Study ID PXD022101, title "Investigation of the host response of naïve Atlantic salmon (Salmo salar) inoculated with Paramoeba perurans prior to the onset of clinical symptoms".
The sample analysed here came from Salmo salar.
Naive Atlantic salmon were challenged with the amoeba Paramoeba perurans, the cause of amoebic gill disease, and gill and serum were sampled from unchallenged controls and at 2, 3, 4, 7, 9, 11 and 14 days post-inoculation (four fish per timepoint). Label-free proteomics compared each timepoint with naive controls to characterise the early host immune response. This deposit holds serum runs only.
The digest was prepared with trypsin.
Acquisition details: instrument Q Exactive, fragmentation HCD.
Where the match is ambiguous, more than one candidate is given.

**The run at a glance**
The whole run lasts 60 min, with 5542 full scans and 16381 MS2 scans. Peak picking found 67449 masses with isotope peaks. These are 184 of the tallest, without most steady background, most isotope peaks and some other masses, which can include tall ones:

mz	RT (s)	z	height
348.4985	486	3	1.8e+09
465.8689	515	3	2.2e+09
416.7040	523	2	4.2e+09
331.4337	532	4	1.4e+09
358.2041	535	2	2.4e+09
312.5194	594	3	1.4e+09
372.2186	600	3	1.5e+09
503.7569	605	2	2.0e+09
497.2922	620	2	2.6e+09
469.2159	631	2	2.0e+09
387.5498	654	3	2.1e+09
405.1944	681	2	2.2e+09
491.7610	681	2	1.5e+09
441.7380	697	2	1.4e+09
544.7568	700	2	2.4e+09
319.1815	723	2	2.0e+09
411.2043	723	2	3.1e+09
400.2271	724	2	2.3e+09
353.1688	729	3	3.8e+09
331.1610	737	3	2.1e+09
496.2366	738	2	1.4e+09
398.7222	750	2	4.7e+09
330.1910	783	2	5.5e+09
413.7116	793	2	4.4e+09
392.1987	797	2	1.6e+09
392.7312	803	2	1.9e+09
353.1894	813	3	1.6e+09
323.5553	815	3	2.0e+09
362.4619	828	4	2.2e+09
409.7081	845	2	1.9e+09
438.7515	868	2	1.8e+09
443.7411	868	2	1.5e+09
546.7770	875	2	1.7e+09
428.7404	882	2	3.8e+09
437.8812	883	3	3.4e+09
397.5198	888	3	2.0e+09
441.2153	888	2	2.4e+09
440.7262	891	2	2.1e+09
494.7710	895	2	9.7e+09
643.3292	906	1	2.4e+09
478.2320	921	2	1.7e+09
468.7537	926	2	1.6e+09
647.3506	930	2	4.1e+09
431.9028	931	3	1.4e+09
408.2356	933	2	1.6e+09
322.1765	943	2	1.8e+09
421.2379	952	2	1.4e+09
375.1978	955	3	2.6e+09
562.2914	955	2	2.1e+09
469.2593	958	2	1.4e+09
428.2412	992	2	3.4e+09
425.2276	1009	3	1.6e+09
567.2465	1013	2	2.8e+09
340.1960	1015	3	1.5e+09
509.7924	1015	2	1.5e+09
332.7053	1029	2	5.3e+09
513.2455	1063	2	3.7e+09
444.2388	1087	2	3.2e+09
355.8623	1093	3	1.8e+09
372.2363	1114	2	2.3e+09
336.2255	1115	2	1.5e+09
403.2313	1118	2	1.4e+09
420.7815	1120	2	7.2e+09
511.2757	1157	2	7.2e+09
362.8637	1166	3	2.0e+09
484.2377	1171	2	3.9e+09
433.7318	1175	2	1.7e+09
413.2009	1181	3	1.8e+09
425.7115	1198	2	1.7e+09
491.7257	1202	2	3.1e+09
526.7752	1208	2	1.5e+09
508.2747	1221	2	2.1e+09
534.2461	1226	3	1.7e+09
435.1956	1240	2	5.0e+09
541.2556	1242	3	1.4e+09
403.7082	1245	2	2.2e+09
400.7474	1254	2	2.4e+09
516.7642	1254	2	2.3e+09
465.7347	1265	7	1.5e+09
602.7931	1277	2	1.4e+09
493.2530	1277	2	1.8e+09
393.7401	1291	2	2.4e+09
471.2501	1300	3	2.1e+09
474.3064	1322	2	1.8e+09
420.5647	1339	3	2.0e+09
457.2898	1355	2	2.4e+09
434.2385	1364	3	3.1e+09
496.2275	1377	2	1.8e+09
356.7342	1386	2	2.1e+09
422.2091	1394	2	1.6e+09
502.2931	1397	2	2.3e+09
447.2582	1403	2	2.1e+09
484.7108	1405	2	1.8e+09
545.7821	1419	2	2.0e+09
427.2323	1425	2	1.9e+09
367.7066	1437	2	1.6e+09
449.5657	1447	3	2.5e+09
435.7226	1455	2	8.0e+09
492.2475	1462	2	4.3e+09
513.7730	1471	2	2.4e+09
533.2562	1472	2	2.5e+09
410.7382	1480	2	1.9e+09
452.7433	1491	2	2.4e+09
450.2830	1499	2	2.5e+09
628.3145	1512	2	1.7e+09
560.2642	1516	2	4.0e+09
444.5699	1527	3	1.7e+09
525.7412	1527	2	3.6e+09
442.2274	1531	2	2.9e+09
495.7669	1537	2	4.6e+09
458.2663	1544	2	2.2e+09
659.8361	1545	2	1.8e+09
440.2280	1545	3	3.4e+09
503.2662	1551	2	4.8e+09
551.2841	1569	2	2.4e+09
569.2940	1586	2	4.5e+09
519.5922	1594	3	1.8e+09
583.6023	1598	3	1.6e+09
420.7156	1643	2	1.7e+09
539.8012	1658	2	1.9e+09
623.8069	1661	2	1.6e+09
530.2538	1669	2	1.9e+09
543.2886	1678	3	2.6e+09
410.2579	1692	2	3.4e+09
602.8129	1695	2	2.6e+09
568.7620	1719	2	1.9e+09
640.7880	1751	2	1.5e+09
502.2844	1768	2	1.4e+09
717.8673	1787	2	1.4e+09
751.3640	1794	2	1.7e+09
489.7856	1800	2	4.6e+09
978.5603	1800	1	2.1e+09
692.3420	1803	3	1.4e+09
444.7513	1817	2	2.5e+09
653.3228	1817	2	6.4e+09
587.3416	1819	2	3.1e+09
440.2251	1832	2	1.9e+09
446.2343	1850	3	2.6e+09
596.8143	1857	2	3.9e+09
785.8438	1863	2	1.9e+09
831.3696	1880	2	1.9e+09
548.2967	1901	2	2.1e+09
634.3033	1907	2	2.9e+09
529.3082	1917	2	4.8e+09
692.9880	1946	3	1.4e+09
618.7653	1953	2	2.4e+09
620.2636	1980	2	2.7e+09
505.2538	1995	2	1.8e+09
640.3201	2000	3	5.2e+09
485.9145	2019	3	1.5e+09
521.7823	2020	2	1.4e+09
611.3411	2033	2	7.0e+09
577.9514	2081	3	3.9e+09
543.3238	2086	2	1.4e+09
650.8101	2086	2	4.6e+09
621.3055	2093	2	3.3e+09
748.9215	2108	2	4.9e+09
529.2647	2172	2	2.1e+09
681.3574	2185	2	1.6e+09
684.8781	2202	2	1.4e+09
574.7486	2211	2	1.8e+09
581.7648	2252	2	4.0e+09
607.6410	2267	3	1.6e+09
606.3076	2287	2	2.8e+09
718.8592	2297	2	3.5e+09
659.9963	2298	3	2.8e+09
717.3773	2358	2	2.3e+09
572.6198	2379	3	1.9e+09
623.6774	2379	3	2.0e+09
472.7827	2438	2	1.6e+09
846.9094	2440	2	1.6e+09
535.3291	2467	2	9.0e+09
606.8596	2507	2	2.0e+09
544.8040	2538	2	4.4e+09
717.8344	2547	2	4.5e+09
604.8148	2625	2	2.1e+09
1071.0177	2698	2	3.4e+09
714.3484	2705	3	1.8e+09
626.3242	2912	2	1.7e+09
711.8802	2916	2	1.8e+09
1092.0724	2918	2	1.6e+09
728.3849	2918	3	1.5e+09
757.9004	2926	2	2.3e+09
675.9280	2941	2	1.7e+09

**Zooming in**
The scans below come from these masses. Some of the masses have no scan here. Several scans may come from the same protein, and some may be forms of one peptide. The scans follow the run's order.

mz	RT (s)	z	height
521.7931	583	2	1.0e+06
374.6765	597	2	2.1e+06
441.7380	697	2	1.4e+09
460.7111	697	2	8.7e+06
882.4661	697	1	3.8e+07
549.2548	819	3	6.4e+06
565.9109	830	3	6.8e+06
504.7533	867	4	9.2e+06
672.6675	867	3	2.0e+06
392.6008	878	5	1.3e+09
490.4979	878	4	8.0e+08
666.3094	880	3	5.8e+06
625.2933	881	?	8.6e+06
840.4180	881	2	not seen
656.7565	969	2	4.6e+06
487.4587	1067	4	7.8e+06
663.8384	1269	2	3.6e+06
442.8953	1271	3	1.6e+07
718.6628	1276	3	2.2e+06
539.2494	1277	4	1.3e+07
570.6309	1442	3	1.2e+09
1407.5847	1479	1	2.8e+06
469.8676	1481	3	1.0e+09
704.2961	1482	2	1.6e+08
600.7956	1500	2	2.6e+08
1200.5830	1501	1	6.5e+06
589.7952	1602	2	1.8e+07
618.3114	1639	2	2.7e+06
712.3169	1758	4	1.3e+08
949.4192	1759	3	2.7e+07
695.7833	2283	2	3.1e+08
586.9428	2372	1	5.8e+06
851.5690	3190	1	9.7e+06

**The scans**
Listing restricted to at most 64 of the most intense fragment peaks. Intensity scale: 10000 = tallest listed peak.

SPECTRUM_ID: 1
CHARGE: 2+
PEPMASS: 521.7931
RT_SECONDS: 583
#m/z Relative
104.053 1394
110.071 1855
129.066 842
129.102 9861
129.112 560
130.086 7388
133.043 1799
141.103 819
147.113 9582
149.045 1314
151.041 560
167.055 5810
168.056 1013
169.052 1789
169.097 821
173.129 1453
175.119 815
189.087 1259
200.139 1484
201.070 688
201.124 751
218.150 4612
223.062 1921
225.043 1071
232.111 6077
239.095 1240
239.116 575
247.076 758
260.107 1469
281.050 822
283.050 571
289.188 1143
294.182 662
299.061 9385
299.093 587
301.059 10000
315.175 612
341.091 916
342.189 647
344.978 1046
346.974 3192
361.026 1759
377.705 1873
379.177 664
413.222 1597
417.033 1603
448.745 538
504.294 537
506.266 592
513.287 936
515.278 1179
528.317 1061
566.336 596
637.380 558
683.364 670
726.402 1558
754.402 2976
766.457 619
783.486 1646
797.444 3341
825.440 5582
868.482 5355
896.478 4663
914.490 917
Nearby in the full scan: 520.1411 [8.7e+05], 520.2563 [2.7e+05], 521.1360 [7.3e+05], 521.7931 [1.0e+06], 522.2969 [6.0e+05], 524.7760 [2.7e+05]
Potential peptides:
1. C[Carbamidomethyl]VVRPAAAAK: 99%
Peak labels: y1-H2O at 129.102; y1-NH3 at 130.086; a1 at 133.043; int(PA-CO) at 141.103; y1 at 147.113; int(PA) at 169.097; y2-H2O at 200.139; y2-NH3 at 201.124; y2 at 218.150; a2 at 232.111; b2 at 260.107; y3 at 289.188; b6 2+ at 342.189; b7 2+ at 377.705; b8 2+ at 413.222; b9 2+ at 448.745; precursor-NH3 2+ at 513.287; b4 at 515.278; y6 at 528.317; b6 at 683.364; b7 at 754.402; y8-NH3 at 766.457; y8 at 783.486; a8 at 797.444; b8 at 825.440; a9 at 868.482; b9 at 896.478

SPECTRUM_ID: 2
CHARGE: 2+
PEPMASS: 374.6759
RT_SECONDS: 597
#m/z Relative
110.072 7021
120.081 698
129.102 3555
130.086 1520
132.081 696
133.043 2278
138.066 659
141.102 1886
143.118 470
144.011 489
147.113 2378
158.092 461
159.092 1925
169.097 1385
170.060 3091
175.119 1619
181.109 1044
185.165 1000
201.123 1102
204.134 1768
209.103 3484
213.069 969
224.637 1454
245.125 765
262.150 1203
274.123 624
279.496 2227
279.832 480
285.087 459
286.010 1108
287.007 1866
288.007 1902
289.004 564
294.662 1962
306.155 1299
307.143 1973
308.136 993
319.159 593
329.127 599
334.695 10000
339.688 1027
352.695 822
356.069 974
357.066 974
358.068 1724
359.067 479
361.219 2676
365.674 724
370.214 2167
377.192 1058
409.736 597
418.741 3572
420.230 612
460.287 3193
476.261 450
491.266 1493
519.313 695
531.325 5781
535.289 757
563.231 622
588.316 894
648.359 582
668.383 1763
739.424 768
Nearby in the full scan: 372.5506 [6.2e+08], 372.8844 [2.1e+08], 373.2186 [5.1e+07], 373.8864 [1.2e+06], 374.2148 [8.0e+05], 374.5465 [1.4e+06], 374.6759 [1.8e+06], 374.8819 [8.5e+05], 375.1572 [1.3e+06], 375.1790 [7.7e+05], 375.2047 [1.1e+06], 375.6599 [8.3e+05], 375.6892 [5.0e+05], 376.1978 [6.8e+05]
Potential peptides:
1. KGEDDGK: 90%
Peak labels: y1-H2O at 129.102; y1-NH3 at 130.086; y1 at 147.113; b2-NH3 at 169.097; y2 at 204.134; y3 at 319.159; precursor-H2O 2+ at 365.674; y5 at 563.231

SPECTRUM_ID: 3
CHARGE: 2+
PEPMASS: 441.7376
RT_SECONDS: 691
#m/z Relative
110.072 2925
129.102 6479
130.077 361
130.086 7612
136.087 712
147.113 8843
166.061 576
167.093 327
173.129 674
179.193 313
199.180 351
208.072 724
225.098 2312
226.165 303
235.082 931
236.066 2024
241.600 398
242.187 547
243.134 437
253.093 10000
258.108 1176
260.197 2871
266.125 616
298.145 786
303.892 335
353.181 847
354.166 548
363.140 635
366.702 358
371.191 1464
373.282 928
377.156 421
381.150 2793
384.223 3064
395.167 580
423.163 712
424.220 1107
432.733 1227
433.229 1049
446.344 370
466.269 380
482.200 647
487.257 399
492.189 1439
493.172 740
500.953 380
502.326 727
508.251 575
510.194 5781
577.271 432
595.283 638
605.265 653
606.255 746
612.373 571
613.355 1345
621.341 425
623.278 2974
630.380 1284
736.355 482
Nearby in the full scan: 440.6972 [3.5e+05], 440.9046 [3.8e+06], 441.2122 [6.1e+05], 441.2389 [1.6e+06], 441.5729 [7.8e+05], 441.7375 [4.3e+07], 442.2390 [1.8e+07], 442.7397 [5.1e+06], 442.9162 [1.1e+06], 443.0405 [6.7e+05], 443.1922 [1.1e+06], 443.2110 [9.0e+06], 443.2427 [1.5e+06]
Potential peptides:
1. DHQEILK: 99%
Peak labels: imm. H at 110.072; y1-H2O at 129.102; y1-NH3 at 130.086; y1 at 147.113; a2 at 225.098; b2-H2O at 235.082; y2-H2O at 242.187; int(EI) at 243.134; b2 at 253.093; int(QE) at 258.108; y2 at 260.197; int(HQ) at 266.125; int(QEI-H2O) at 353.181; b3-H2O at 363.140; int(QEI) at 371.191; y3 at 373.282; int(HQE-H2O) at 377.156; b3 at 381.150; y6 2+ at 384.223; int(HQE) at 395.167; precursor-H2O 2+ at 432.733; a4 at 482.200; b4-NH3 at 493.172; y4 at 502.326; int(HQEI) at 508.251; b4 at 510.194; a5 at 595.283; b5-H2O at 605.265; b5-NH3 at 606.255; y5-H2O at 612.373; y5-NH3 at 613.355; b5 at 623.278; y5 at 630.380; b6 at 736.355

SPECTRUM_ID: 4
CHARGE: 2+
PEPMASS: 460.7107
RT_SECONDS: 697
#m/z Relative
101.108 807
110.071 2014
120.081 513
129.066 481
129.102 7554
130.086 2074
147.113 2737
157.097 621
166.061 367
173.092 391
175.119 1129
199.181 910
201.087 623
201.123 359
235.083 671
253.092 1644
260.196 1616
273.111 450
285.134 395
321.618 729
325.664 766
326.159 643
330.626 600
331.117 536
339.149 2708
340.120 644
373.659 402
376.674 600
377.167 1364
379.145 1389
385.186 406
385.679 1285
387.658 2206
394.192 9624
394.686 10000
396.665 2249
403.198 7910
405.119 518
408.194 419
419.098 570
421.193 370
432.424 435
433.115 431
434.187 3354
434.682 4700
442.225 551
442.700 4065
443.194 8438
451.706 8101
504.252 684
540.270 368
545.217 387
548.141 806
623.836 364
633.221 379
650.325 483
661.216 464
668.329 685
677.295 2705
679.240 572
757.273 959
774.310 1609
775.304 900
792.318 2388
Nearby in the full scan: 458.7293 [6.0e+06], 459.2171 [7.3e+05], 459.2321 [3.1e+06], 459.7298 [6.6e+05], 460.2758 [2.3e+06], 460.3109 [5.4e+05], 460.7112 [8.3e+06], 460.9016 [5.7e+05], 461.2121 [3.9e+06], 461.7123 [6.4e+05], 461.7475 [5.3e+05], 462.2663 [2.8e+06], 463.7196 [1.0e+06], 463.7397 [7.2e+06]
Compared with scan 3, this peptide measures about 37.95 Da heavier. The peaks in common include scan 3's b2, y1 and y2. Moved by the same mass, divided by the ion's charge: that scan's b4 to 548.141, b6 to 774.310, y4 to 540.270, y5 to 668.329, y6 2+ to 403.198.
Potential peptides:
1. DHQEILK with a calcium ion in place of two protons (+37.947 Da) (unlocalised): 90%
Peak labels: imm. K at 101.108; imm. H at 110.071; y1-H2O at 129.102; y1-NH3 at 130.086; y1 at 147.113; b2-H2O at 235.083; b2 at 253.092; y2 at 260.196; y5-H2O 2+ at 325.664; b5 2+ at 331.117; b6-NH3 2+ at 379.145; b6 2+ at 387.658; y6-H2O 2+ at 394.192; y6-NH3 2+ at 394.686; y6 2+ at 403.198; int(HQE[Cation:Ca]) at 433.115; precursor-H2O 2+ at 451.706; y4 at 540.270; b4 at 548.141; y5 at 668.329; b6 at 774.310

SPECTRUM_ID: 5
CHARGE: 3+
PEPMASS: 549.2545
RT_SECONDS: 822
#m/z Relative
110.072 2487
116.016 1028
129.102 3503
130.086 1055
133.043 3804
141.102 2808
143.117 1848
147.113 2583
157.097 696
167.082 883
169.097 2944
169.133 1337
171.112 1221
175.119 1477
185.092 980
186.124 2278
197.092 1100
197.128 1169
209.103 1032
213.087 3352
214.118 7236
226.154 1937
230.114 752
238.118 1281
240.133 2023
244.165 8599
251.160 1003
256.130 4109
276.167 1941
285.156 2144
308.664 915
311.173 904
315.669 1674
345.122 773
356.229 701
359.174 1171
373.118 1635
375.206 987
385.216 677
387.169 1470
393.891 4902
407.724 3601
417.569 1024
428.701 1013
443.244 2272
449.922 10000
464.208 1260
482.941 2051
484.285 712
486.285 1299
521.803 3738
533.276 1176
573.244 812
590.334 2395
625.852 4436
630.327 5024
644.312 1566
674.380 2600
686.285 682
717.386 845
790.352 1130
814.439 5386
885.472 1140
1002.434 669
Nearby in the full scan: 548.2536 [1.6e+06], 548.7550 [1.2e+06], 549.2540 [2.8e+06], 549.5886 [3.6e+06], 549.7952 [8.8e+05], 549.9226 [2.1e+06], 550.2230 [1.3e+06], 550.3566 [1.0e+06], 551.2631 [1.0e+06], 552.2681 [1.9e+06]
Potential peptides:
1. VAK[Carbamidomethyl]QC[Carbamidomethyl]PDC[Carbamidomethyl]PSAMPK: 65%
2. [Carbamidomethyl]-VAKQC[Carbamidomethyl]PDC[Carbamidomethyl]PSAMPK: 10%
3. something else: 25%
Peak labels (best match): y1-H2O at 129.102; y1-NH3 at 130.086; imm. C(cam) at 133.043; a2 at 143.117; y1 at 147.113; b2 at 171.112; y2-H2O at 226.154; int(PSA-H2O) at 238.118; y2 at 244.165; int(PSA) at 256.130; y6 2+ at 315.669; int(C[Carbamidomethyl]PS) at 345.122; b3 at 356.229; int(C[Carbamidomethyl]PD) at 373.118; y3 at 375.206; int(AK[Carbamidomethyl]Q) at 385.216; y7-NH3 2+ at 387.169; b7 2+ at 428.701; b4 at 484.285; y5 at 533.276; y6 at 630.327; b5 at 644.312; y7 at 790.352; y9 at 1002.434

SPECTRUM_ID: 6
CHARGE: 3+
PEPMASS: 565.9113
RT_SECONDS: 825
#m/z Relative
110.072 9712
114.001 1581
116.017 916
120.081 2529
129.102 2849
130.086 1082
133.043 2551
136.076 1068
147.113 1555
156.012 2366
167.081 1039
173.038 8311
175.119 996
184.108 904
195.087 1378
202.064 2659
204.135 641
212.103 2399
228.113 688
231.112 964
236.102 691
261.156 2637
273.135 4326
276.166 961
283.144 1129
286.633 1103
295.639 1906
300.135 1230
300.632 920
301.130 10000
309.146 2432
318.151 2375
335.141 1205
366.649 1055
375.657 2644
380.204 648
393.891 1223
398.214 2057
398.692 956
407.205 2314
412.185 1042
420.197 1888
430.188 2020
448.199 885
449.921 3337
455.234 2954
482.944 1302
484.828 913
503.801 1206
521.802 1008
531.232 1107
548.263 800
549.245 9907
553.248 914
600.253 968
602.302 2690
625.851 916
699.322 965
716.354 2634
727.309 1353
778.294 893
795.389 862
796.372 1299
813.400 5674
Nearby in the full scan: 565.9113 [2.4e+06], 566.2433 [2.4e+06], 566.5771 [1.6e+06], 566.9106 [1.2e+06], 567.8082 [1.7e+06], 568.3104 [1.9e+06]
Potential peptides: no reliable match

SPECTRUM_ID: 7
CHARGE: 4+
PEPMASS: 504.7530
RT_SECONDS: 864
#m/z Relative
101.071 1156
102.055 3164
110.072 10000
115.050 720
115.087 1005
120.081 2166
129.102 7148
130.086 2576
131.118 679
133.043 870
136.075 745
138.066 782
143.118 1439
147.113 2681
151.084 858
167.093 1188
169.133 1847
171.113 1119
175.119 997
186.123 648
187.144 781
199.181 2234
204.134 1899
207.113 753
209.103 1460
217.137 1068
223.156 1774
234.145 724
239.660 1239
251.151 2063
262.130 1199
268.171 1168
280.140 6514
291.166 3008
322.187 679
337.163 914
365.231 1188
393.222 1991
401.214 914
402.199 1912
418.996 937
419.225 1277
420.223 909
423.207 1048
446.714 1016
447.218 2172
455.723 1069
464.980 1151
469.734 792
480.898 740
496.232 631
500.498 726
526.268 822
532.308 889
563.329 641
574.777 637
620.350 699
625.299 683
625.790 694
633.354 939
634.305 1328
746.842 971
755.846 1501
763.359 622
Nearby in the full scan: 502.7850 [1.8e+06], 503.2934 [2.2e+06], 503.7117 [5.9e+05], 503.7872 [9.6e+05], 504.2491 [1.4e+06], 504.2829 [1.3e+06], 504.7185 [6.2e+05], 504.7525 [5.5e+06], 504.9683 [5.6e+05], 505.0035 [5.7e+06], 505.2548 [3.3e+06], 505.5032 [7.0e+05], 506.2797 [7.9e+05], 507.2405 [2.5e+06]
Potential peptides:
1. AAHLLGGETDHSH[Carbamidomethyl]TLQSGK: 35%
2. AAHLLGGETDH[Carbamidomethyl]SHTLQSGK: 35%
3. something else: 30%
Peak labels (best match): imm. Q at 101.071; imm. E at 102.055; imm. H at 110.072; int(GG) at 115.050; a2 at 115.087; y1-H2O at 129.102; y1-NH3 at 130.086; int(LG-CO) at 143.118; y1 at 147.113; int(LG) at 171.113; y2-H2O at 186.123; y2 at 204.134; int(AH) at 209.103; int(HL-CO) at 223.156; int(HL) at 251.151; b3-H2O at 262.130; b3 at 280.140; y3 at 291.166; int(AHL) at 322.187; a4 at 365.231; b4 at 393.222; y4-H2O at 401.214; y4-NH3 at 402.199; y4 at 419.225; y11 3+ at 423.207; precursor-NH3 4+ at 500.498; y9 2+ at 526.268; y5 at 532.308; b6 at 563.329; y10-H2O 2+ at 574.777; b7 at 620.350; y11-NH3 2+ at 625.790; y6 at 633.354; y11 2+ at 634.305; y14-H2O 2+ at 746.842; y14 2+ at 755.846

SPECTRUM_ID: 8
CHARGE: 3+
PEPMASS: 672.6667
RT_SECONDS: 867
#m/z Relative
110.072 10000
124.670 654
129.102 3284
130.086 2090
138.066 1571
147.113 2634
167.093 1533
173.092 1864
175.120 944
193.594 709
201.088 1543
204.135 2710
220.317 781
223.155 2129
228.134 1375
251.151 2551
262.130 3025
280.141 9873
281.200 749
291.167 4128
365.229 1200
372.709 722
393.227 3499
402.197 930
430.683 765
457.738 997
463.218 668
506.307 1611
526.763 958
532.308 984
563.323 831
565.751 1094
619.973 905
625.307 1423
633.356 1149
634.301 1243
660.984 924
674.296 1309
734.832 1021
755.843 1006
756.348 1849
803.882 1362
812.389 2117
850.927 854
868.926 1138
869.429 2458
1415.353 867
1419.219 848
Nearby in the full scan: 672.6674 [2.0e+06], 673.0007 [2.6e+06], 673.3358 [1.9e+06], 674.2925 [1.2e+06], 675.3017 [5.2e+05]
Potential peptides:
1. AAHLLGGETDHSH[Carbamidomethyl]TLQSGK: 60%
2. AAHLLGGETDH[Carbamidomethyl]SHTLQSGK: 10%
3. something else: 30%
Peak labels (best match): imm. H at 110.072; y1-H2O at 129.102; y1-NH3 at 130.086; y1 at 147.113; y2 at 204.135; int(HL-CO) at 223.155; int(LGG) at 228.134; int(HL) at 251.151; b3-H2O at 262.130; b3 at 280.141; y3 at 291.167; a4 at 365.229; b4 at 393.227; y4-NH3 at 402.197; y8 2+ at 457.738; b5 at 506.307; y5 at 532.308; b6 at 563.323; y11-H2O 2+ at 625.307; y6 at 633.356; y11 2+ at 634.301; y14 2+ at 755.843; y15-NH3 2+ at 803.882; y15 2+ at 812.389; y16 2+ at 868.926

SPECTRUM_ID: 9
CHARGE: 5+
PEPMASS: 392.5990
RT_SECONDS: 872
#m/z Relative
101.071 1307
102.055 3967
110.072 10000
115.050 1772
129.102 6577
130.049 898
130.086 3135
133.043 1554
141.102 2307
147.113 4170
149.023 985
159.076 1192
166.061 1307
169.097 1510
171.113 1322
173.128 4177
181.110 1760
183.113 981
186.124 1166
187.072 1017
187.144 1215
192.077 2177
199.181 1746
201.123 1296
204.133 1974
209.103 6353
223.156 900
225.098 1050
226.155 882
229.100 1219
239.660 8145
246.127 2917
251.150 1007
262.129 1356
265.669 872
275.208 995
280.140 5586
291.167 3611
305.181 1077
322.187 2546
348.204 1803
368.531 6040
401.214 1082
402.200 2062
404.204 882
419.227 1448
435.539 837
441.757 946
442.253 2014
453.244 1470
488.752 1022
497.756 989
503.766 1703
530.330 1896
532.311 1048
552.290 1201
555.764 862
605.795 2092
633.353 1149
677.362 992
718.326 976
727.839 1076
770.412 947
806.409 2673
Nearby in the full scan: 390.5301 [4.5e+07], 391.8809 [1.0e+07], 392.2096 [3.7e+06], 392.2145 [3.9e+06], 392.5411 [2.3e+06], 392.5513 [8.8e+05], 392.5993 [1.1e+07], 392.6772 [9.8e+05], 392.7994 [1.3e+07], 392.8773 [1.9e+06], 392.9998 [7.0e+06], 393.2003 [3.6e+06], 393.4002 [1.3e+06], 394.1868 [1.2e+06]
Potential peptides:
1. AAHLLGGETDHSHTLQSGK: 98%
Peak labels: imm. Q at 101.071; imm. E at 102.055; imm. H at 110.072; y1-H2O at 129.102; y1-NH3 at 130.086; y1 at 147.113; y2-H2O at 186.124; y2 at 204.133; b3-H2O at 262.129; b3 at 280.140; y3 at 291.167; int(AHL) at 322.187; y4-H2O at 401.214; y4-NH3 at 402.200; y11 3+ at 404.204; y4 at 419.227; y9-H2O 2+ at 488.752; y9 2+ at 497.756; y5 at 532.311; y11 2+ at 605.795; y6 at 633.353; y14-H2O 2+ at 718.326; y7 at 770.412

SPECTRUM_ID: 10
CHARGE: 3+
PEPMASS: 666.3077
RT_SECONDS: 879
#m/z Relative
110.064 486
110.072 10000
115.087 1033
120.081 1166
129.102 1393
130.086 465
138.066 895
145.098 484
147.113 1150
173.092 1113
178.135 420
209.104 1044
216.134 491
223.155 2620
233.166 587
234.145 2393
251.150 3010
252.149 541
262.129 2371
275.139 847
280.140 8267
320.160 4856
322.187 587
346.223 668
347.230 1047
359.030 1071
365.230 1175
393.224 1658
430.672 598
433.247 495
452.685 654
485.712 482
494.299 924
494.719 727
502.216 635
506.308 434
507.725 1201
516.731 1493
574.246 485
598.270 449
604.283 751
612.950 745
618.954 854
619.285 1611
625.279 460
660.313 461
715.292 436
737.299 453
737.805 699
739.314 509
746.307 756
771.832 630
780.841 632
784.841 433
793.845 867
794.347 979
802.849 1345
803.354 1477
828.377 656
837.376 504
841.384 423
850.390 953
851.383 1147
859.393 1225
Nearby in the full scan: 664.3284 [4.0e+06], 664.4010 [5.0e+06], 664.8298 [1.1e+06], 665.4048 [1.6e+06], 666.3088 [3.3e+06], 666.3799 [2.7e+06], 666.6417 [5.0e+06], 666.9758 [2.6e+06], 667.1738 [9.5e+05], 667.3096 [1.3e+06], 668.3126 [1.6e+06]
Potential peptides:
1. AAHLLGGETDHSHTLQSGK + a calcium ion in place of two protons (+37.947 Da) (site open): 40%
2. something else: 60%
Peak labels: imm. H at 110.072; a2 at 115.087; y1-H2O at 129.102; y1-NH3 at 130.086; y1 at 147.113; int(AH) at 209.104; int(HL-CO) at 223.155; int(HL) at 251.150; a3 at 252.149; b3-H2O at 262.129; b3 at 280.140; int(AHL) at 322.187; a4 at 365.230; b4 at 393.224; b10 2+ at 502.216; b5 at 506.308; y10 2+ at 574.246; y17 3+ at 618.954; y17 3+ isotope at 619.285; precursor-H2O 3+ at 660.313; y14-H2O 2+ at 737.299; y14-NH3 2+ at 737.805; y14 2+ at 746.307; b15-H2O 2+ at 780.841; y15-H2O 2+ at 793.845; y15-NH3 2+ at 794.347; y15 2+ at 802.849; y15 2+ isotope at 803.354; y16-H2O 2+ at 850.390; y16 2+ at 859.393

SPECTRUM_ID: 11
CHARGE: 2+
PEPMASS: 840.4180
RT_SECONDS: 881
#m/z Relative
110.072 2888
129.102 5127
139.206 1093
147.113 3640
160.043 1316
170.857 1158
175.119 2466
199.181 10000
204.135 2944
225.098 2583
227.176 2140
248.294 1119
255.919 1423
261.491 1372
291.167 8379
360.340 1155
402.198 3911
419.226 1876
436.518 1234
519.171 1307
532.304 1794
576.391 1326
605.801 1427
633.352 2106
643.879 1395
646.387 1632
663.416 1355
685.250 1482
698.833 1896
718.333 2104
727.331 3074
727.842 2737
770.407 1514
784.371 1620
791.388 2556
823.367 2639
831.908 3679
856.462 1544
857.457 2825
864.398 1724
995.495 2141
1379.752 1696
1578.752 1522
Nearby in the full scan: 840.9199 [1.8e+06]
Relative to scan 9, the neutral mass is about 279.14 Da lighter. The peaks in common include that scan's y1, y2, y3, y4, y5, y6, y7 and y11 2+.
Potential peptides:
1. LLGGETDHSHTLQSGK: 99%
Peak labels: imm. H at 110.072; y1-H2O at 129.102; y1 at 147.113; a2 at 199.181; y2 at 204.135; int(HS) at 225.098; b2 at 227.176; y3 at 291.167; y4-NH3 at 402.198; y4 at 419.226; y5 at 532.304; y11 2+ at 605.801; y6 at 633.352; y13 2+ at 698.833; y14-H2O 2+ at 718.333; y14 2+ at 727.331; y7 at 770.407; precursor-NH3 2+ at 831.908; y8 at 857.457

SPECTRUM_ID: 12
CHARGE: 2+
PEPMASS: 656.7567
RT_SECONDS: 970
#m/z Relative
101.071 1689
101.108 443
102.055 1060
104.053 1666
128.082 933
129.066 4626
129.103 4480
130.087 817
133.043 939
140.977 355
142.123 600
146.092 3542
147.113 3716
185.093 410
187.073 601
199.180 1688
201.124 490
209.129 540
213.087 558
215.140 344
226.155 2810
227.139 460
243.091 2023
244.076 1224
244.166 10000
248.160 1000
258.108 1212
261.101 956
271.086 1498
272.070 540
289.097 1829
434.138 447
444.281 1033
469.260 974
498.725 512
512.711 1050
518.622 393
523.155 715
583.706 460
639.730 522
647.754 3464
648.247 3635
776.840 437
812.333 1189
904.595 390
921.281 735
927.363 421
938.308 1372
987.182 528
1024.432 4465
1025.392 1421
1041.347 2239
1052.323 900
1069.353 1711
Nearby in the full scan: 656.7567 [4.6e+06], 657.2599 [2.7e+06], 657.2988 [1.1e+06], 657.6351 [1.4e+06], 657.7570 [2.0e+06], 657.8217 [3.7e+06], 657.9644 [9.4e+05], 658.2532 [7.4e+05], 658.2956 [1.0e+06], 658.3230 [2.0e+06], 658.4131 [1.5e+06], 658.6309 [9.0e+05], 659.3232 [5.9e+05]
Potential peptides:
1. QC[Carbamidomethyl]PDC[Carbamidomethyl]PSAMPK + a sodium ion in place of a proton (+21.982 Da) (site open): 90%
Peak labels: a1 at 101.071; imm. K at 101.108; imm. M at 104.053; y1-H2O at 129.103; y1-NH3 at 130.087; imm. C(cam) at 133.043; y1 at 147.113; int(PS) at 185.093; y2-H2O at 226.155; y2-NH3 at 227.139; y2 at 244.166; a2 at 261.101; b2-H2O at 271.086; b2-NH3 at 272.070; b2 at 289.097; y9 2+ at 512.711; b4 at 523.155; precursor-H2O 2+ at 647.754; precursor-NH3 2+ at 648.247; b8-NH3 at 921.281; y8 at 927.363; b8 at 938.308; y9 at 1024.432; b9-NH3 at 1052.323; b9 at 1069.353

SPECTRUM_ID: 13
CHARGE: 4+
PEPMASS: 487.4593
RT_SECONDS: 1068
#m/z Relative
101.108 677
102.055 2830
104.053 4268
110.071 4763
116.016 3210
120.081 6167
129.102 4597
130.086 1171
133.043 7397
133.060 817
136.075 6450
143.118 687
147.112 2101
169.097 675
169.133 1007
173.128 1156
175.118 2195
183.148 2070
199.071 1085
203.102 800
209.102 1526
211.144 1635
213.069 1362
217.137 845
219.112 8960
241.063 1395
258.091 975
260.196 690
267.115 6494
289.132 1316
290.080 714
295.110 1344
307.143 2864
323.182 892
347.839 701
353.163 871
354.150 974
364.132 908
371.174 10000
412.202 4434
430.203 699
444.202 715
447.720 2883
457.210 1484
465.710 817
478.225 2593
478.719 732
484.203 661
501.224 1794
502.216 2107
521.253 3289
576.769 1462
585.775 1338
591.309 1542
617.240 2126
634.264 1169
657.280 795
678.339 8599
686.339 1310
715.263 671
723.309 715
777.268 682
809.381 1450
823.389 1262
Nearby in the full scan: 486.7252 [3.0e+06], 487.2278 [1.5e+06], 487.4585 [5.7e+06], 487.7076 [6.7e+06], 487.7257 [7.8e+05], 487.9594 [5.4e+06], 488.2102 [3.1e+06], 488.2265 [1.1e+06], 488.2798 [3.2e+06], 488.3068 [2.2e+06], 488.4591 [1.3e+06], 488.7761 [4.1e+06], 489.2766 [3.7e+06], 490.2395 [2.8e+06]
Potential peptides:
1. C[Carbamidomethyl]PLMDC[Carbamidomethyl]EFAHK[Carbamidomethyl]GHC[Carbamidomethyl]K: 70%
2. something else: 30%
Peak labels: imm. K at 101.108; imm. E at 102.055; imm. M at 104.053; imm. H at 110.071; imm. F at 120.081; y1-H2O at 129.102; y1-NH3 at 130.086; a1 at 133.043; y1 at 147.112; int(PL-CO) at 183.148; int(AH) at 209.102; int(PL) at 211.144; int(FA) at 219.112; b2 at 258.091; y2-H2O at 289.132; int(C[Carbamidomethyl]E) at 290.080; y2 at 307.143; int(HK[Carbamidomethyl]) at 323.182; y8 3+ at 347.839; b3-H2O at 353.163; b3 at 371.174; y6 2+ at 412.202; y3 at 444.202; y7 2+ at 447.720; int(PLMD) at 457.210; b4-H2O at 484.203; y4 at 501.224; b4 at 502.216; y8 2+ at 521.253; y9-H2O 2+ at 576.769; y9 2+ at 585.775; b5 at 617.240; y10-NH3 2+ at 657.280; y5 at 686.339; y11 2+ at 723.309; b6 at 777.268; y6 at 823.389

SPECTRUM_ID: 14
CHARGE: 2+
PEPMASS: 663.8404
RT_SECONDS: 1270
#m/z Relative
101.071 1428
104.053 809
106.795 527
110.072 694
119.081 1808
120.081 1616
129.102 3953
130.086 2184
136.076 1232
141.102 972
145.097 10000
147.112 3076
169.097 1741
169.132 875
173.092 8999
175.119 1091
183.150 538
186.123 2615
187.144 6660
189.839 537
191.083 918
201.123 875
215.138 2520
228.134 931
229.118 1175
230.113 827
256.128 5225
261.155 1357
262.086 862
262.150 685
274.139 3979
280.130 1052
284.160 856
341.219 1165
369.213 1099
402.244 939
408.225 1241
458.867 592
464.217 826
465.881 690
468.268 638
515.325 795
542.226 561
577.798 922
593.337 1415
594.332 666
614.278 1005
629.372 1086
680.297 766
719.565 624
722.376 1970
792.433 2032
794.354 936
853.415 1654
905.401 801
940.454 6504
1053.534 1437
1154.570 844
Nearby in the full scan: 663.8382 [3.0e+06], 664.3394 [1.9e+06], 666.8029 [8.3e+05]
Potential peptides:
1. TATLSMEK[Carbamidomethyl]FNK: 75%
2. something else: 25%
Peak labels: imm. M at 104.053; imm. F at 120.081; y1-H2O at 129.102; y1-NH3 at 130.086; a2 at 145.097; y1 at 147.112; b2 at 173.092; int(TL-CO) at 187.144; int(LS) at 201.123; int(TL) at 215.138; b3-H2O at 256.128; y2 at 261.155; b3 at 274.139; b4-H2O at 369.213; y3 at 408.225; y9 2+ at 577.798; y4 at 593.337; y5 at 722.376; y6 at 853.415; y7 at 940.454; y8 at 1053.534; y9 at 1154.570

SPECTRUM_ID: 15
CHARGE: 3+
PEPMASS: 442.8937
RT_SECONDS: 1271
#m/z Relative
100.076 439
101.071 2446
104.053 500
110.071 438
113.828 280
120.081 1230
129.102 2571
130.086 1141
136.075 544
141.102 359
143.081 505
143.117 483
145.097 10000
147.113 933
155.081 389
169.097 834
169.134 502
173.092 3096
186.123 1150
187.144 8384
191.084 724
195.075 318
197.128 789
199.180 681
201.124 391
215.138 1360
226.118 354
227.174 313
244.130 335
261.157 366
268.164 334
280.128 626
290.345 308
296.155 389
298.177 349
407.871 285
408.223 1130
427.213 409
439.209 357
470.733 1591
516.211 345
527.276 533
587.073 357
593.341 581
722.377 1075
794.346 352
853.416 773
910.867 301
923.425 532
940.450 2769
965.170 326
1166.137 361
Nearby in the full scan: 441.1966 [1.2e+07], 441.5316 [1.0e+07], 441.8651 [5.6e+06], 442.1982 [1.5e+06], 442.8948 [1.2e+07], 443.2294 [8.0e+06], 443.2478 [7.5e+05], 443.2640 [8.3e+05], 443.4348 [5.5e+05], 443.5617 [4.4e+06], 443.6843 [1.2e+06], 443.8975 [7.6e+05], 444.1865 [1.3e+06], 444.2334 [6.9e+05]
Potential peptides:
1. TATLSMEK[Carbamidomethyl]FNK: 75%
2. something else: 25%
Peak labels: imm. M at 104.053; imm. F at 120.081; y1-H2O at 129.102; y1-NH3 at 130.086; a2 at 145.097; y1 at 147.113; b2-H2O at 155.081; b2 at 173.092; int(TL-CO) at 187.144; int(TL-H2O) at 197.128; int(LS) at 201.124; int(TL) at 215.138; y2-NH3 at 244.130; y2 at 261.157; y3 at 408.223; y6 2+ at 427.213; y7 2+ at 470.733; y8 2+ at 527.276; y4 at 593.341; y5 at 722.377; y6 at 853.416; y7-NH3 at 923.425; y7 at 940.450

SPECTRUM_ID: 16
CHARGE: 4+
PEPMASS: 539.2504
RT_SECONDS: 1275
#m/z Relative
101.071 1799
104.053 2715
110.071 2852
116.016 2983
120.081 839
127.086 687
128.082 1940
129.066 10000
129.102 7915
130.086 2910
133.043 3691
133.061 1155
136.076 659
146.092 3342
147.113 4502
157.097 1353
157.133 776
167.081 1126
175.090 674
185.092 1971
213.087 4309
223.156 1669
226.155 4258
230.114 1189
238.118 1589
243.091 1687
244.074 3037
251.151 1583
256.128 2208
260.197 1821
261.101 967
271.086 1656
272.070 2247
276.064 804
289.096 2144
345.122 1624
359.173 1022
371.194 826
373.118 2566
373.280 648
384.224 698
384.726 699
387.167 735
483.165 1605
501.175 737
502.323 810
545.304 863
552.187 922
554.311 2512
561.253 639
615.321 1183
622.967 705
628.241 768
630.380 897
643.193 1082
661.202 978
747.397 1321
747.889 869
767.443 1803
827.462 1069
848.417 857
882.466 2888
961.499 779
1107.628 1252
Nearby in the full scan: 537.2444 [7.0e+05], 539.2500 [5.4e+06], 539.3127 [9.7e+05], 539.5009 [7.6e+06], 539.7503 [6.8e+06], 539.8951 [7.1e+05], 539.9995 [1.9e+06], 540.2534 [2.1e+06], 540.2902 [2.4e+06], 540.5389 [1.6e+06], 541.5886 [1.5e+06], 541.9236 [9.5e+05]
Relative to scan 3, the neutral mass is about 1271.51 Da heavier. The peaks in common include scan 3's y1, y2, y3, y4, y5 and y6 2+.
Potential peptides:
1. QC[Carbamidomethyl]PDC[Carbamidomethyl]PSAMPKDHQEILK: 99%
Peak labels: a1 at 101.071; imm. M at 104.053; imm. H at 110.071; y1-H2O at 129.102; y1-NH3 at 130.086; imm. C(cam) at 133.043; y1 at 147.113; int(PSA-H2O) at 238.118; int(PSA) at 256.128; y2 at 260.197; a2 at 261.101; b2-H2O at 271.086; b2-NH3 at 272.070; b2 at 289.096; int(C[Carbamidomethyl]PS) at 345.122; int(QEI) at 371.194; int(C[Carbamidomethyl]PD) at 373.118; y3 at 373.280; y6 2+ at 384.224; y6 2+ isotope at 384.726; int(PSAM) at 387.167; b4-H2O at 483.165; b4 at 501.175; y4 at 502.323; y9-H2O 2+ at 545.304; y9 2+ at 554.311; b11-NH3 2+ at 628.241; y5 at 630.380; b5-H2O at 643.193; b5 at 661.202; y13 2+ at 747.397; y6 at 767.443; y7 at 882.466

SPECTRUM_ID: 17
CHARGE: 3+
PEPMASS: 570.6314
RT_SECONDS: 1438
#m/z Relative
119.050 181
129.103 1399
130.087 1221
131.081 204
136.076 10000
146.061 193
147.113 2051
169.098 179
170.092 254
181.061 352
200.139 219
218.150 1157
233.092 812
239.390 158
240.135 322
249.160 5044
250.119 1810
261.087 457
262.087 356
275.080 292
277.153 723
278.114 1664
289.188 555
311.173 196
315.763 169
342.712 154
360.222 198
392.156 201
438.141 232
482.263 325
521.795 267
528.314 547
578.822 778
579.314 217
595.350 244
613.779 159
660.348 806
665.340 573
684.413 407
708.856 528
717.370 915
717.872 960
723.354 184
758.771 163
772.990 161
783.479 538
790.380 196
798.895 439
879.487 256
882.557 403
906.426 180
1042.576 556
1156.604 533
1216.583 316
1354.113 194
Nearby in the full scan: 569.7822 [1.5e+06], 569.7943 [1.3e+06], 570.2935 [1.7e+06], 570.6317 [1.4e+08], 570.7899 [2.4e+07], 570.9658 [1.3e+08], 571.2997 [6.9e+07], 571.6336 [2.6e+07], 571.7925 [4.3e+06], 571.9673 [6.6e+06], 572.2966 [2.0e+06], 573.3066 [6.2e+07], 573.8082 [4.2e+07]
Against scan 1, the neutral mass is about 667.30 Da heavier. Recurring here: scan 1's y1, y2, y3, y6 and y8.
Potential peptides:
1. LYNYNC[Carbamidomethyl]VVRPAAAAK: 99%
Peak labels: y1-H2O at 129.103; y1-NH3 at 130.087; imm. Y at 136.076; y1 at 147.113; int(PA) at 169.098; y2-H2O at 200.139; y2 at 218.150; int(PAA) at 240.135; a2 at 249.160; int(YN-CO) at 250.119; int(NC[Carbamidomethyl]) at 275.080; b2 at 277.153; int(YN) at 278.114; y3 at 289.188; int(PAAA) at 311.173; y7 2+ at 342.712; y4 at 360.222; int(NYN) at 392.156; int(YNC[Carbamidomethyl]) at 438.141; y10 2+ at 521.795; y6 at 528.314; y11 2+ at 578.822; y12 2+ at 660.348; y7 at 684.413; y13-NH3 2+ at 708.856; y13 2+ at 717.370; y13 2+ isotope at 717.872; y8 at 783.479; y14-NH3 2+ at 790.380; y14 2+ at 798.895; y9 at 882.557; y10 at 1042.576; y11 at 1156.604

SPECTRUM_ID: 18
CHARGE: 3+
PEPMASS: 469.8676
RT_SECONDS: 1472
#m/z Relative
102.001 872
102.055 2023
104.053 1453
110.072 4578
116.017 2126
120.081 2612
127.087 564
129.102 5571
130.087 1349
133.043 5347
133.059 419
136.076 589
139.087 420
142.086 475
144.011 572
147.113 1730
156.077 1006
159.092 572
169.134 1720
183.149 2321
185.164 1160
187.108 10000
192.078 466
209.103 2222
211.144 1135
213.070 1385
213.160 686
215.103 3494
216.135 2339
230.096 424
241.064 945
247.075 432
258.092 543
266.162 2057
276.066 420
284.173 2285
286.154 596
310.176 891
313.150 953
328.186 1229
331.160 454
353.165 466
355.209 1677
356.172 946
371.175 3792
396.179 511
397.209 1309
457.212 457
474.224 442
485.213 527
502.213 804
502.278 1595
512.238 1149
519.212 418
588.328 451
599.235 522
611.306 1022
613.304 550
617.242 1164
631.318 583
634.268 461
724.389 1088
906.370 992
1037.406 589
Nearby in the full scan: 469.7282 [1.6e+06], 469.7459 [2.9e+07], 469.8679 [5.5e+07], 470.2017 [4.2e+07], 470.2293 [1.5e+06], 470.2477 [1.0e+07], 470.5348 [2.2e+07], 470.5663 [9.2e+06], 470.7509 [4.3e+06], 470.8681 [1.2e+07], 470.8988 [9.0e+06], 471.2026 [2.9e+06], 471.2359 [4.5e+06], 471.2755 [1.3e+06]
Potential peptides:
1. C[Carbamidomethyl]PLMDC[Carbamidomethyl]EFAHK: 99%
Peak labels: imm. E at 102.055; imm. M at 104.053; imm. H at 110.072; imm. F at 120.081; y1-H2O at 129.102; y1-NH3 at 130.087; a1 at 133.043; y1 at 147.113; a2 at 230.096; b2 at 258.092; y2-H2O at 266.162; y2 at 284.173; b3-H2O at 353.165; y3 at 355.209; int(FAH) at 356.172; b3 at 371.175; y6 2+ at 396.179; int(PLMD) at 457.212; a4 at 474.224; int(EFAH) at 485.213; b4 at 502.213; y4 at 502.278; y8 2+ at 519.212; b5-H2O at 599.235; y5-H2O at 613.304; b5 at 617.242; y5 at 631.318; y7 at 906.370

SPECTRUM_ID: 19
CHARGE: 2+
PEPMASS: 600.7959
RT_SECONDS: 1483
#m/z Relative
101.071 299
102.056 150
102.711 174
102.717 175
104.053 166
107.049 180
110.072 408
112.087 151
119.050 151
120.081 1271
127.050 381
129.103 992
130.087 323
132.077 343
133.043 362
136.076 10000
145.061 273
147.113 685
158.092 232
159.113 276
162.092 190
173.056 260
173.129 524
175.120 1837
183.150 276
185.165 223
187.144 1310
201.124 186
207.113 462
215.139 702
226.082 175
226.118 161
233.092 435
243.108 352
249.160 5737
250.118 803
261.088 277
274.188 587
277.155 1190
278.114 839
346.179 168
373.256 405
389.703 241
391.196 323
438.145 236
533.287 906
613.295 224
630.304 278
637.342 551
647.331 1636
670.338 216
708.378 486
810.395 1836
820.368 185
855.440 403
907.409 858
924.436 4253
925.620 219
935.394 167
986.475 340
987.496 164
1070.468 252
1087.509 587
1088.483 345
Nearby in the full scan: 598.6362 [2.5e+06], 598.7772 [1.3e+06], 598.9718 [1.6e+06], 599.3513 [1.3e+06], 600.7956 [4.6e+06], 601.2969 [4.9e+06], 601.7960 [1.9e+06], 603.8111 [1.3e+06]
Compared with scan 17, the neutral mass is about 509.30 Da lighter. The peaks in common include scan 17's b2. Moved by the same mass: scan 17's y7 to 175.120 (y1 here), y8 to 274.188 (y2 here), y9 to 373.256 (y3 here), y10 to 533.287 (y4 here).
Potential peptides:
1. LYNYNC[Carbamidomethyl]VVR: 99%
Peak labels: imm. R-NH3 at 112.087; imm. C(cam) at 133.043; imm. Y at 136.076; y1-NH3 at 158.092; y1 at 175.120; a2 at 249.160; int(YN-CO) at 250.118; y2 at 274.188; b2 at 277.155; int(YN) at 278.114; y3 at 373.256; b3 at 391.196; int(YNC[Carbamidomethyl]) at 438.145; y4 at 533.287; y5-NH3 at 630.304; y5 at 647.331; y6 at 810.395; y7-NH3 at 907.409; y7 at 924.436; y8-NH3 at 1070.468; y8 at 1087.509

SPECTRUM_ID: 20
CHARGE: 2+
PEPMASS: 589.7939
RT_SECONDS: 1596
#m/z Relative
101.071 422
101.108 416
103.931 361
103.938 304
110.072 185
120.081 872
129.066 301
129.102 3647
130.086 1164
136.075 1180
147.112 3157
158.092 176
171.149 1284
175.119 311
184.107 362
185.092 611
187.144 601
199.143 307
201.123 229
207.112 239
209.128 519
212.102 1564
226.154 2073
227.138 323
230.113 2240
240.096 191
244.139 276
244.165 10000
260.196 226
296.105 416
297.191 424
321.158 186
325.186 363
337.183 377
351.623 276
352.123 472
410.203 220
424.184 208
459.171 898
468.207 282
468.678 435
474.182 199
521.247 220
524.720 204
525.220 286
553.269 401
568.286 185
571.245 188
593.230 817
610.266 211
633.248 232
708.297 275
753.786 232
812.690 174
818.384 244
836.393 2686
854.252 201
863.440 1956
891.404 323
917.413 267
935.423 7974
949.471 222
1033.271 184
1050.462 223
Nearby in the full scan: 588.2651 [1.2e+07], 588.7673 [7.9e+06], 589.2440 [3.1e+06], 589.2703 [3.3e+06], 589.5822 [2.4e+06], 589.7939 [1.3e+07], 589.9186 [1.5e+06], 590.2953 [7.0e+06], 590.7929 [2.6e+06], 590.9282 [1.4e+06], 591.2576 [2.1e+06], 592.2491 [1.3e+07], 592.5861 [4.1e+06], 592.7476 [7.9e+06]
Potential peptides:
1. GATLPMVQDPK, carrying a sodium ion in place of a proton (+21.982 Da) at an undetermined site: 90%
Peak labels: a2 at 101.071; imm. K at 101.108; b2 at 129.066; y1-H2O at 129.102; y1-NH3 at 130.086; y1 at 147.112; b3-H2O at 212.102; y2-H2O at 226.154; y2-NH3 at 227.138; b3 at 230.113; y2 at 244.165; b4-H2O at 325.186; y7-H2O at 818.384; y7 at 836.393; b9-H2O at 917.413; b9 at 935.423; y8 at 949.471

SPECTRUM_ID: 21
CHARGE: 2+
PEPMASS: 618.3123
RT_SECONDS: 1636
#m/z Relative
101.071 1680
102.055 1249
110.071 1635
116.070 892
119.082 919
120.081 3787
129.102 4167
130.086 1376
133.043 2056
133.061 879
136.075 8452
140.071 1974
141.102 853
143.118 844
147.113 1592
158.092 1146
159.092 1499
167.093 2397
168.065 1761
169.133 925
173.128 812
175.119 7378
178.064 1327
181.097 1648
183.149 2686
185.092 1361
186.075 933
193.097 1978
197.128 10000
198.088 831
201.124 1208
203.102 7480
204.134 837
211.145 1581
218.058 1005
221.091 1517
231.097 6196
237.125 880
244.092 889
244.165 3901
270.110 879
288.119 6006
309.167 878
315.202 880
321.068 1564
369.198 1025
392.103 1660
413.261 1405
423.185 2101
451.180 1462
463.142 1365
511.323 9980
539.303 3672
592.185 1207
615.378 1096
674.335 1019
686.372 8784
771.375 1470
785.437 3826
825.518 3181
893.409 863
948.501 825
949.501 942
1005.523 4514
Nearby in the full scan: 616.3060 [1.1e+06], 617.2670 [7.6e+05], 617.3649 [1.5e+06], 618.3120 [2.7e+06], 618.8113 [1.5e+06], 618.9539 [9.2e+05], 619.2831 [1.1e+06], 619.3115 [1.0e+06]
Potential peptides:
1. TEGYVFGLH[Carbamidomethyl]R: 90%
Peak labels: imm. E at 102.055; imm. H at 110.071; imm. F at 120.081; imm. Y at 136.075; y1-NH3 at 158.092; y1 at 175.119; int(GY-CO) at 193.097; a2 at 203.102; int(GY) at 221.091; b2 at 231.097; b3-H2O at 270.110; b3 at 288.119; y2 at 369.198; a4 at 423.185; b4 at 451.180; y4 at 539.303; y5 at 686.372; y6 at 785.437; y7 at 948.501; y7 isotope at 949.501; y8 at 1005.523

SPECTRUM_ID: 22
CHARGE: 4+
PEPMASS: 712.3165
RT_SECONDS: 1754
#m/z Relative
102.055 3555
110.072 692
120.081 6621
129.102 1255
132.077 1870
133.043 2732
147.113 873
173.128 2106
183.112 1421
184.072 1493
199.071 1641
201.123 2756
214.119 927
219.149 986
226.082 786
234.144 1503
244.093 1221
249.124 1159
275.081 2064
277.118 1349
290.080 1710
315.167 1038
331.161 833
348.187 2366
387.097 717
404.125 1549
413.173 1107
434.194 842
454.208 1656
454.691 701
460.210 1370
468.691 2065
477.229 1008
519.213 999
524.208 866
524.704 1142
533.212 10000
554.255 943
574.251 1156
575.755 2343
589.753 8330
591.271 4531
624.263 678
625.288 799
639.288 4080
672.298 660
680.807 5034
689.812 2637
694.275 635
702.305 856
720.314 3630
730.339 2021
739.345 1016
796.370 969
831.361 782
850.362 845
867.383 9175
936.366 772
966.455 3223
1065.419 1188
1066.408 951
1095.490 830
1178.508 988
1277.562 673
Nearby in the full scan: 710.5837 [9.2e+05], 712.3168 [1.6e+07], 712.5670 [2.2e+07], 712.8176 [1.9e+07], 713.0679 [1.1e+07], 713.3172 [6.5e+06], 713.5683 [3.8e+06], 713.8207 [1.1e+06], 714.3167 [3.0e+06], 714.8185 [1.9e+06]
Potential peptides:
1. GSHSHGMGGQEIVTVNC[Carbamidomethyl]EVFENENSK: 99%
Peak labels: imm. E at 102.055; imm. H at 110.072; imm. F at 120.081; y1-H2O at 129.102; imm. C(cam) at 133.043; y1 at 147.113; int(VT-CO) at 173.128; int(VT-H2O) at 183.112; int(VT) at 201.123; int(VN) at 214.119; int(EN-H2O) at 226.082; y2 at 234.144; int(EN) at 244.093; int(FE-CO) at 249.124; int(NC[Carbamidomethyl]) at 275.081; int(FE) at 277.118; int(C[Carbamidomethyl]E) at 290.080; int(TVN) at 315.167; y3-NH3 at 331.161; y3 at 348.187; int(NC[Carbamidomethyl]E) at 404.125; y7 2+ at 434.194; b14 3+ at 460.210; b10 2+ at 468.691; y4 at 477.229; b11-H2O 2+ at 524.208; b11-NH3 2+ at 524.704; b11 2+ at 533.212; y5-NH3 at 574.251; b12 2+ at 589.753; y5 at 591.271; b13 2+ at 639.288; b14-H2O 2+ at 680.807; b14 2+ at 689.812; b7 at 694.275; y6-H2O at 702.305; y6 at 720.314; b15-H2O 2+ at 730.339; b15 2+ at 739.345; b16 2+ at 796.370; y7-NH3 at 850.362; y7 at 867.383; b10 at 936.366; y8 at 966.455; b11 at 1065.419; y9 at 1095.490; b12 at 1178.508; b13 at 1277.562

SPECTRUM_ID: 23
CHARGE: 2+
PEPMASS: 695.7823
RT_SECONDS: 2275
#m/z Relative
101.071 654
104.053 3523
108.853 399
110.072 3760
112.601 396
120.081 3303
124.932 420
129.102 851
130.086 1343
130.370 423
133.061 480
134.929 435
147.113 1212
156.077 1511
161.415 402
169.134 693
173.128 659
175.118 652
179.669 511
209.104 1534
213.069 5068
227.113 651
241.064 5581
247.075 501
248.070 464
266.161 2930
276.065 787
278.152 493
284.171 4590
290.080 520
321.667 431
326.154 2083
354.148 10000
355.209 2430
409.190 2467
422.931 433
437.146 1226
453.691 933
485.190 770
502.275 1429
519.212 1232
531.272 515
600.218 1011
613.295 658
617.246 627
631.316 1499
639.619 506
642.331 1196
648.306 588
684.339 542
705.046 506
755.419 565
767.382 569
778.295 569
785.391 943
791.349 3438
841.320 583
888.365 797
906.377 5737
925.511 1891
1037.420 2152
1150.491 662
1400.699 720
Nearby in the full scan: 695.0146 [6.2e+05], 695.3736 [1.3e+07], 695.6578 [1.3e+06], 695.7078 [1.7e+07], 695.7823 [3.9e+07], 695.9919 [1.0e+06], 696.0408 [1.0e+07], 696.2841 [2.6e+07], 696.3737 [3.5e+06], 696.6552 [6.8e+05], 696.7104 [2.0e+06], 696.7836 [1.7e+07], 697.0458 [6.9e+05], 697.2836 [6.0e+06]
Compared with scan 18, the neutral mass is about 17.03 Da lighter. The peaks in common include scan 18's y1, y2, y3, y4, y5, y7 and y8 2+. Shifted by that mass: that scan's b2 to 241.064, b3 to 354.148, b4 to 485.190, b5 to 600.218.
Potential peptides:
1. C[Pyro-carbamidomethyl]PLMDC[Carbamidomethyl]EFAHK: 75%
2. something else: 25%
Peak labels: imm. M at 104.053; imm. H at 110.072; imm. F at 120.081; y1-H2O at 129.102; y1-NH3 at 130.086; y1 at 147.113; int(AH) at 209.104; a2 at 213.069; b2 at 241.064; int(MD) at 247.075; int(DC[Carbamidomethyl]-CO) at 248.070; y2-H2O at 266.161; int(DC[Carbamidomethyl]) at 276.065; y2 at 284.171; int(C[Carbamidomethyl]E) at 290.080; a3 at 326.154; b3 at 354.148; y3 at 355.209; int(C[Carbamidomethyl]EF) at 437.146; y7 2+ at 453.691; b4 at 485.190; y4 at 502.275; y8 2+ at 519.212; b5 at 600.218; int(PLMDC[Carbamidomethyl]) at 617.246; y5 at 631.316; y6 at 791.349; y7-H2O at 888.365; y7 at 906.377; y8 at 1037.420; y9 at 1150.491

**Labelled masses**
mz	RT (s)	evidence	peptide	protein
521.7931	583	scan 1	C[Carbamidomethyl]VVRPAAAAK	fetub
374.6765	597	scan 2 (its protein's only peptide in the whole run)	KGEDDGK	Syntaxin-4 (A0A1S3NH62) (rests on one peptide)
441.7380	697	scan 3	DHQEILK	fetub
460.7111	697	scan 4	DHQEILK + a calcium ion in place of two protons (+37.947 Da) (site open)	fetub
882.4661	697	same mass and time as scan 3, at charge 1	DHQEILK	fetub
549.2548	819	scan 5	VAK[Carbamidomethyl]QC[Carbamidomethyl]PDC[Carbamidomethyl]PSAMPK (uncertain)	fetub, if the peptide is right
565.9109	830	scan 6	unknown	-
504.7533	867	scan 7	AAHLLGGETDHSH[Carbamidomethyl]TLQSGK (only a guess)	fetub, if the peptide is right
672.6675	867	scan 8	AAHLLGGETDHSH[Carbamidomethyl]TLQSGK (uncertain)	fetub, if the peptide is right
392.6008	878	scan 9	AAHLLGGETDHSHTLQSGK	fetub
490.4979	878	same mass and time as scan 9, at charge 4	AAHLLGGETDHSHTLQSGK	fetub
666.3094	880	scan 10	AAHLLGGETDHSHTLQSGK, carrying a calcium ion in place of two protons (+37.947 Da) at an undetermined site (only a guess)	fetub, if the peptide is right
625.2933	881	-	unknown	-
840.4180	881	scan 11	LLGGETDHSHTLQSGK	fetub
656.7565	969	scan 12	QC[Carbamidomethyl]PDC[Carbamidomethyl]PSAMPK and a sodium ion in place of a proton (+21.982 Da), position not fixed by the fragments	fetub
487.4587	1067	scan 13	C[Carbamidomethyl]PLMDC[Carbamidomethyl]EFAHK[Carbamidomethyl]GHC[Carbamidomethyl]K (uncertain)	fetub, if the peptide is right
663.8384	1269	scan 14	TATLSMEK[Carbamidomethyl]FNK (uncertain)	fetub, if the peptide is right
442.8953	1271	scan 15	TATLSMEK[Carbamidomethyl]FNK (uncertain)	fetub, if the peptide is right
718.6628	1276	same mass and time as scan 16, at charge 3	QC[Carbamidomethyl]PDC[Carbamidomethyl]PSAMPKDHQEILK	fetub
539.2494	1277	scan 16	QC[Carbamidomethyl]PDC[Carbamidomethyl]PSAMPKDHQEILK	fetub
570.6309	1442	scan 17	LYNYNC[Carbamidomethyl]VVRPAAAAK	fetub
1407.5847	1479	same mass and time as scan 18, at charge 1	C[Carbamidomethyl]PLMDC[Carbamidomethyl]EFAHK	fetub
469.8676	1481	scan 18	C[Carbamidomethyl]PLMDC[Carbamidomethyl]EFAHK	fetub
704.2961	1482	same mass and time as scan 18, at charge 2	C[Carbamidomethyl]PLMDC[Carbamidomethyl]EFAHK	fetub
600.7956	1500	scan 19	LYNYNC[Carbamidomethyl]VVR	fetub
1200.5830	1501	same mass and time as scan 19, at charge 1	LYNYNC[Carbamidomethyl]VVR	fetub
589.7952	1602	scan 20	GATLPMVQDPK and a sodium ion in place of a proton (+21.982 Da), position not fixed by the fragments	fetub
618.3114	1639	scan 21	TEGYVFGLH[Carbamidomethyl]R	fetub
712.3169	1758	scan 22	GSHSHGMGGQEIVTVNC[Carbamidomethyl]EVFENENSK	fetub
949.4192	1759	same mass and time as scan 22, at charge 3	GSHSHGMGGQEIVTVNC[Carbamidomethyl]EVFENENSK	fetub
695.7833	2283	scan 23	C[Pyro-carbamidomethyl]PLMDC[Carbamidomethyl]EFAHK (uncertain)	fetub, if the peptide is right
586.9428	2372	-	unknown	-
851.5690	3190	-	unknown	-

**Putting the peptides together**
- Scans 1, 3, 4, 9, 11, 12, 16, 17, 18, 19, 20, 21 and 22: 12 peptides of Fetuin B (fetub, A0A1S3KK24). These scans cover residues 50-59, 126-140, 144-161, 221-231, 236-261, 265-283 and 460-470 of its 515 residues. Scans 5, 7, 8, 10, 13, 14, 15 and 23 may belong here too.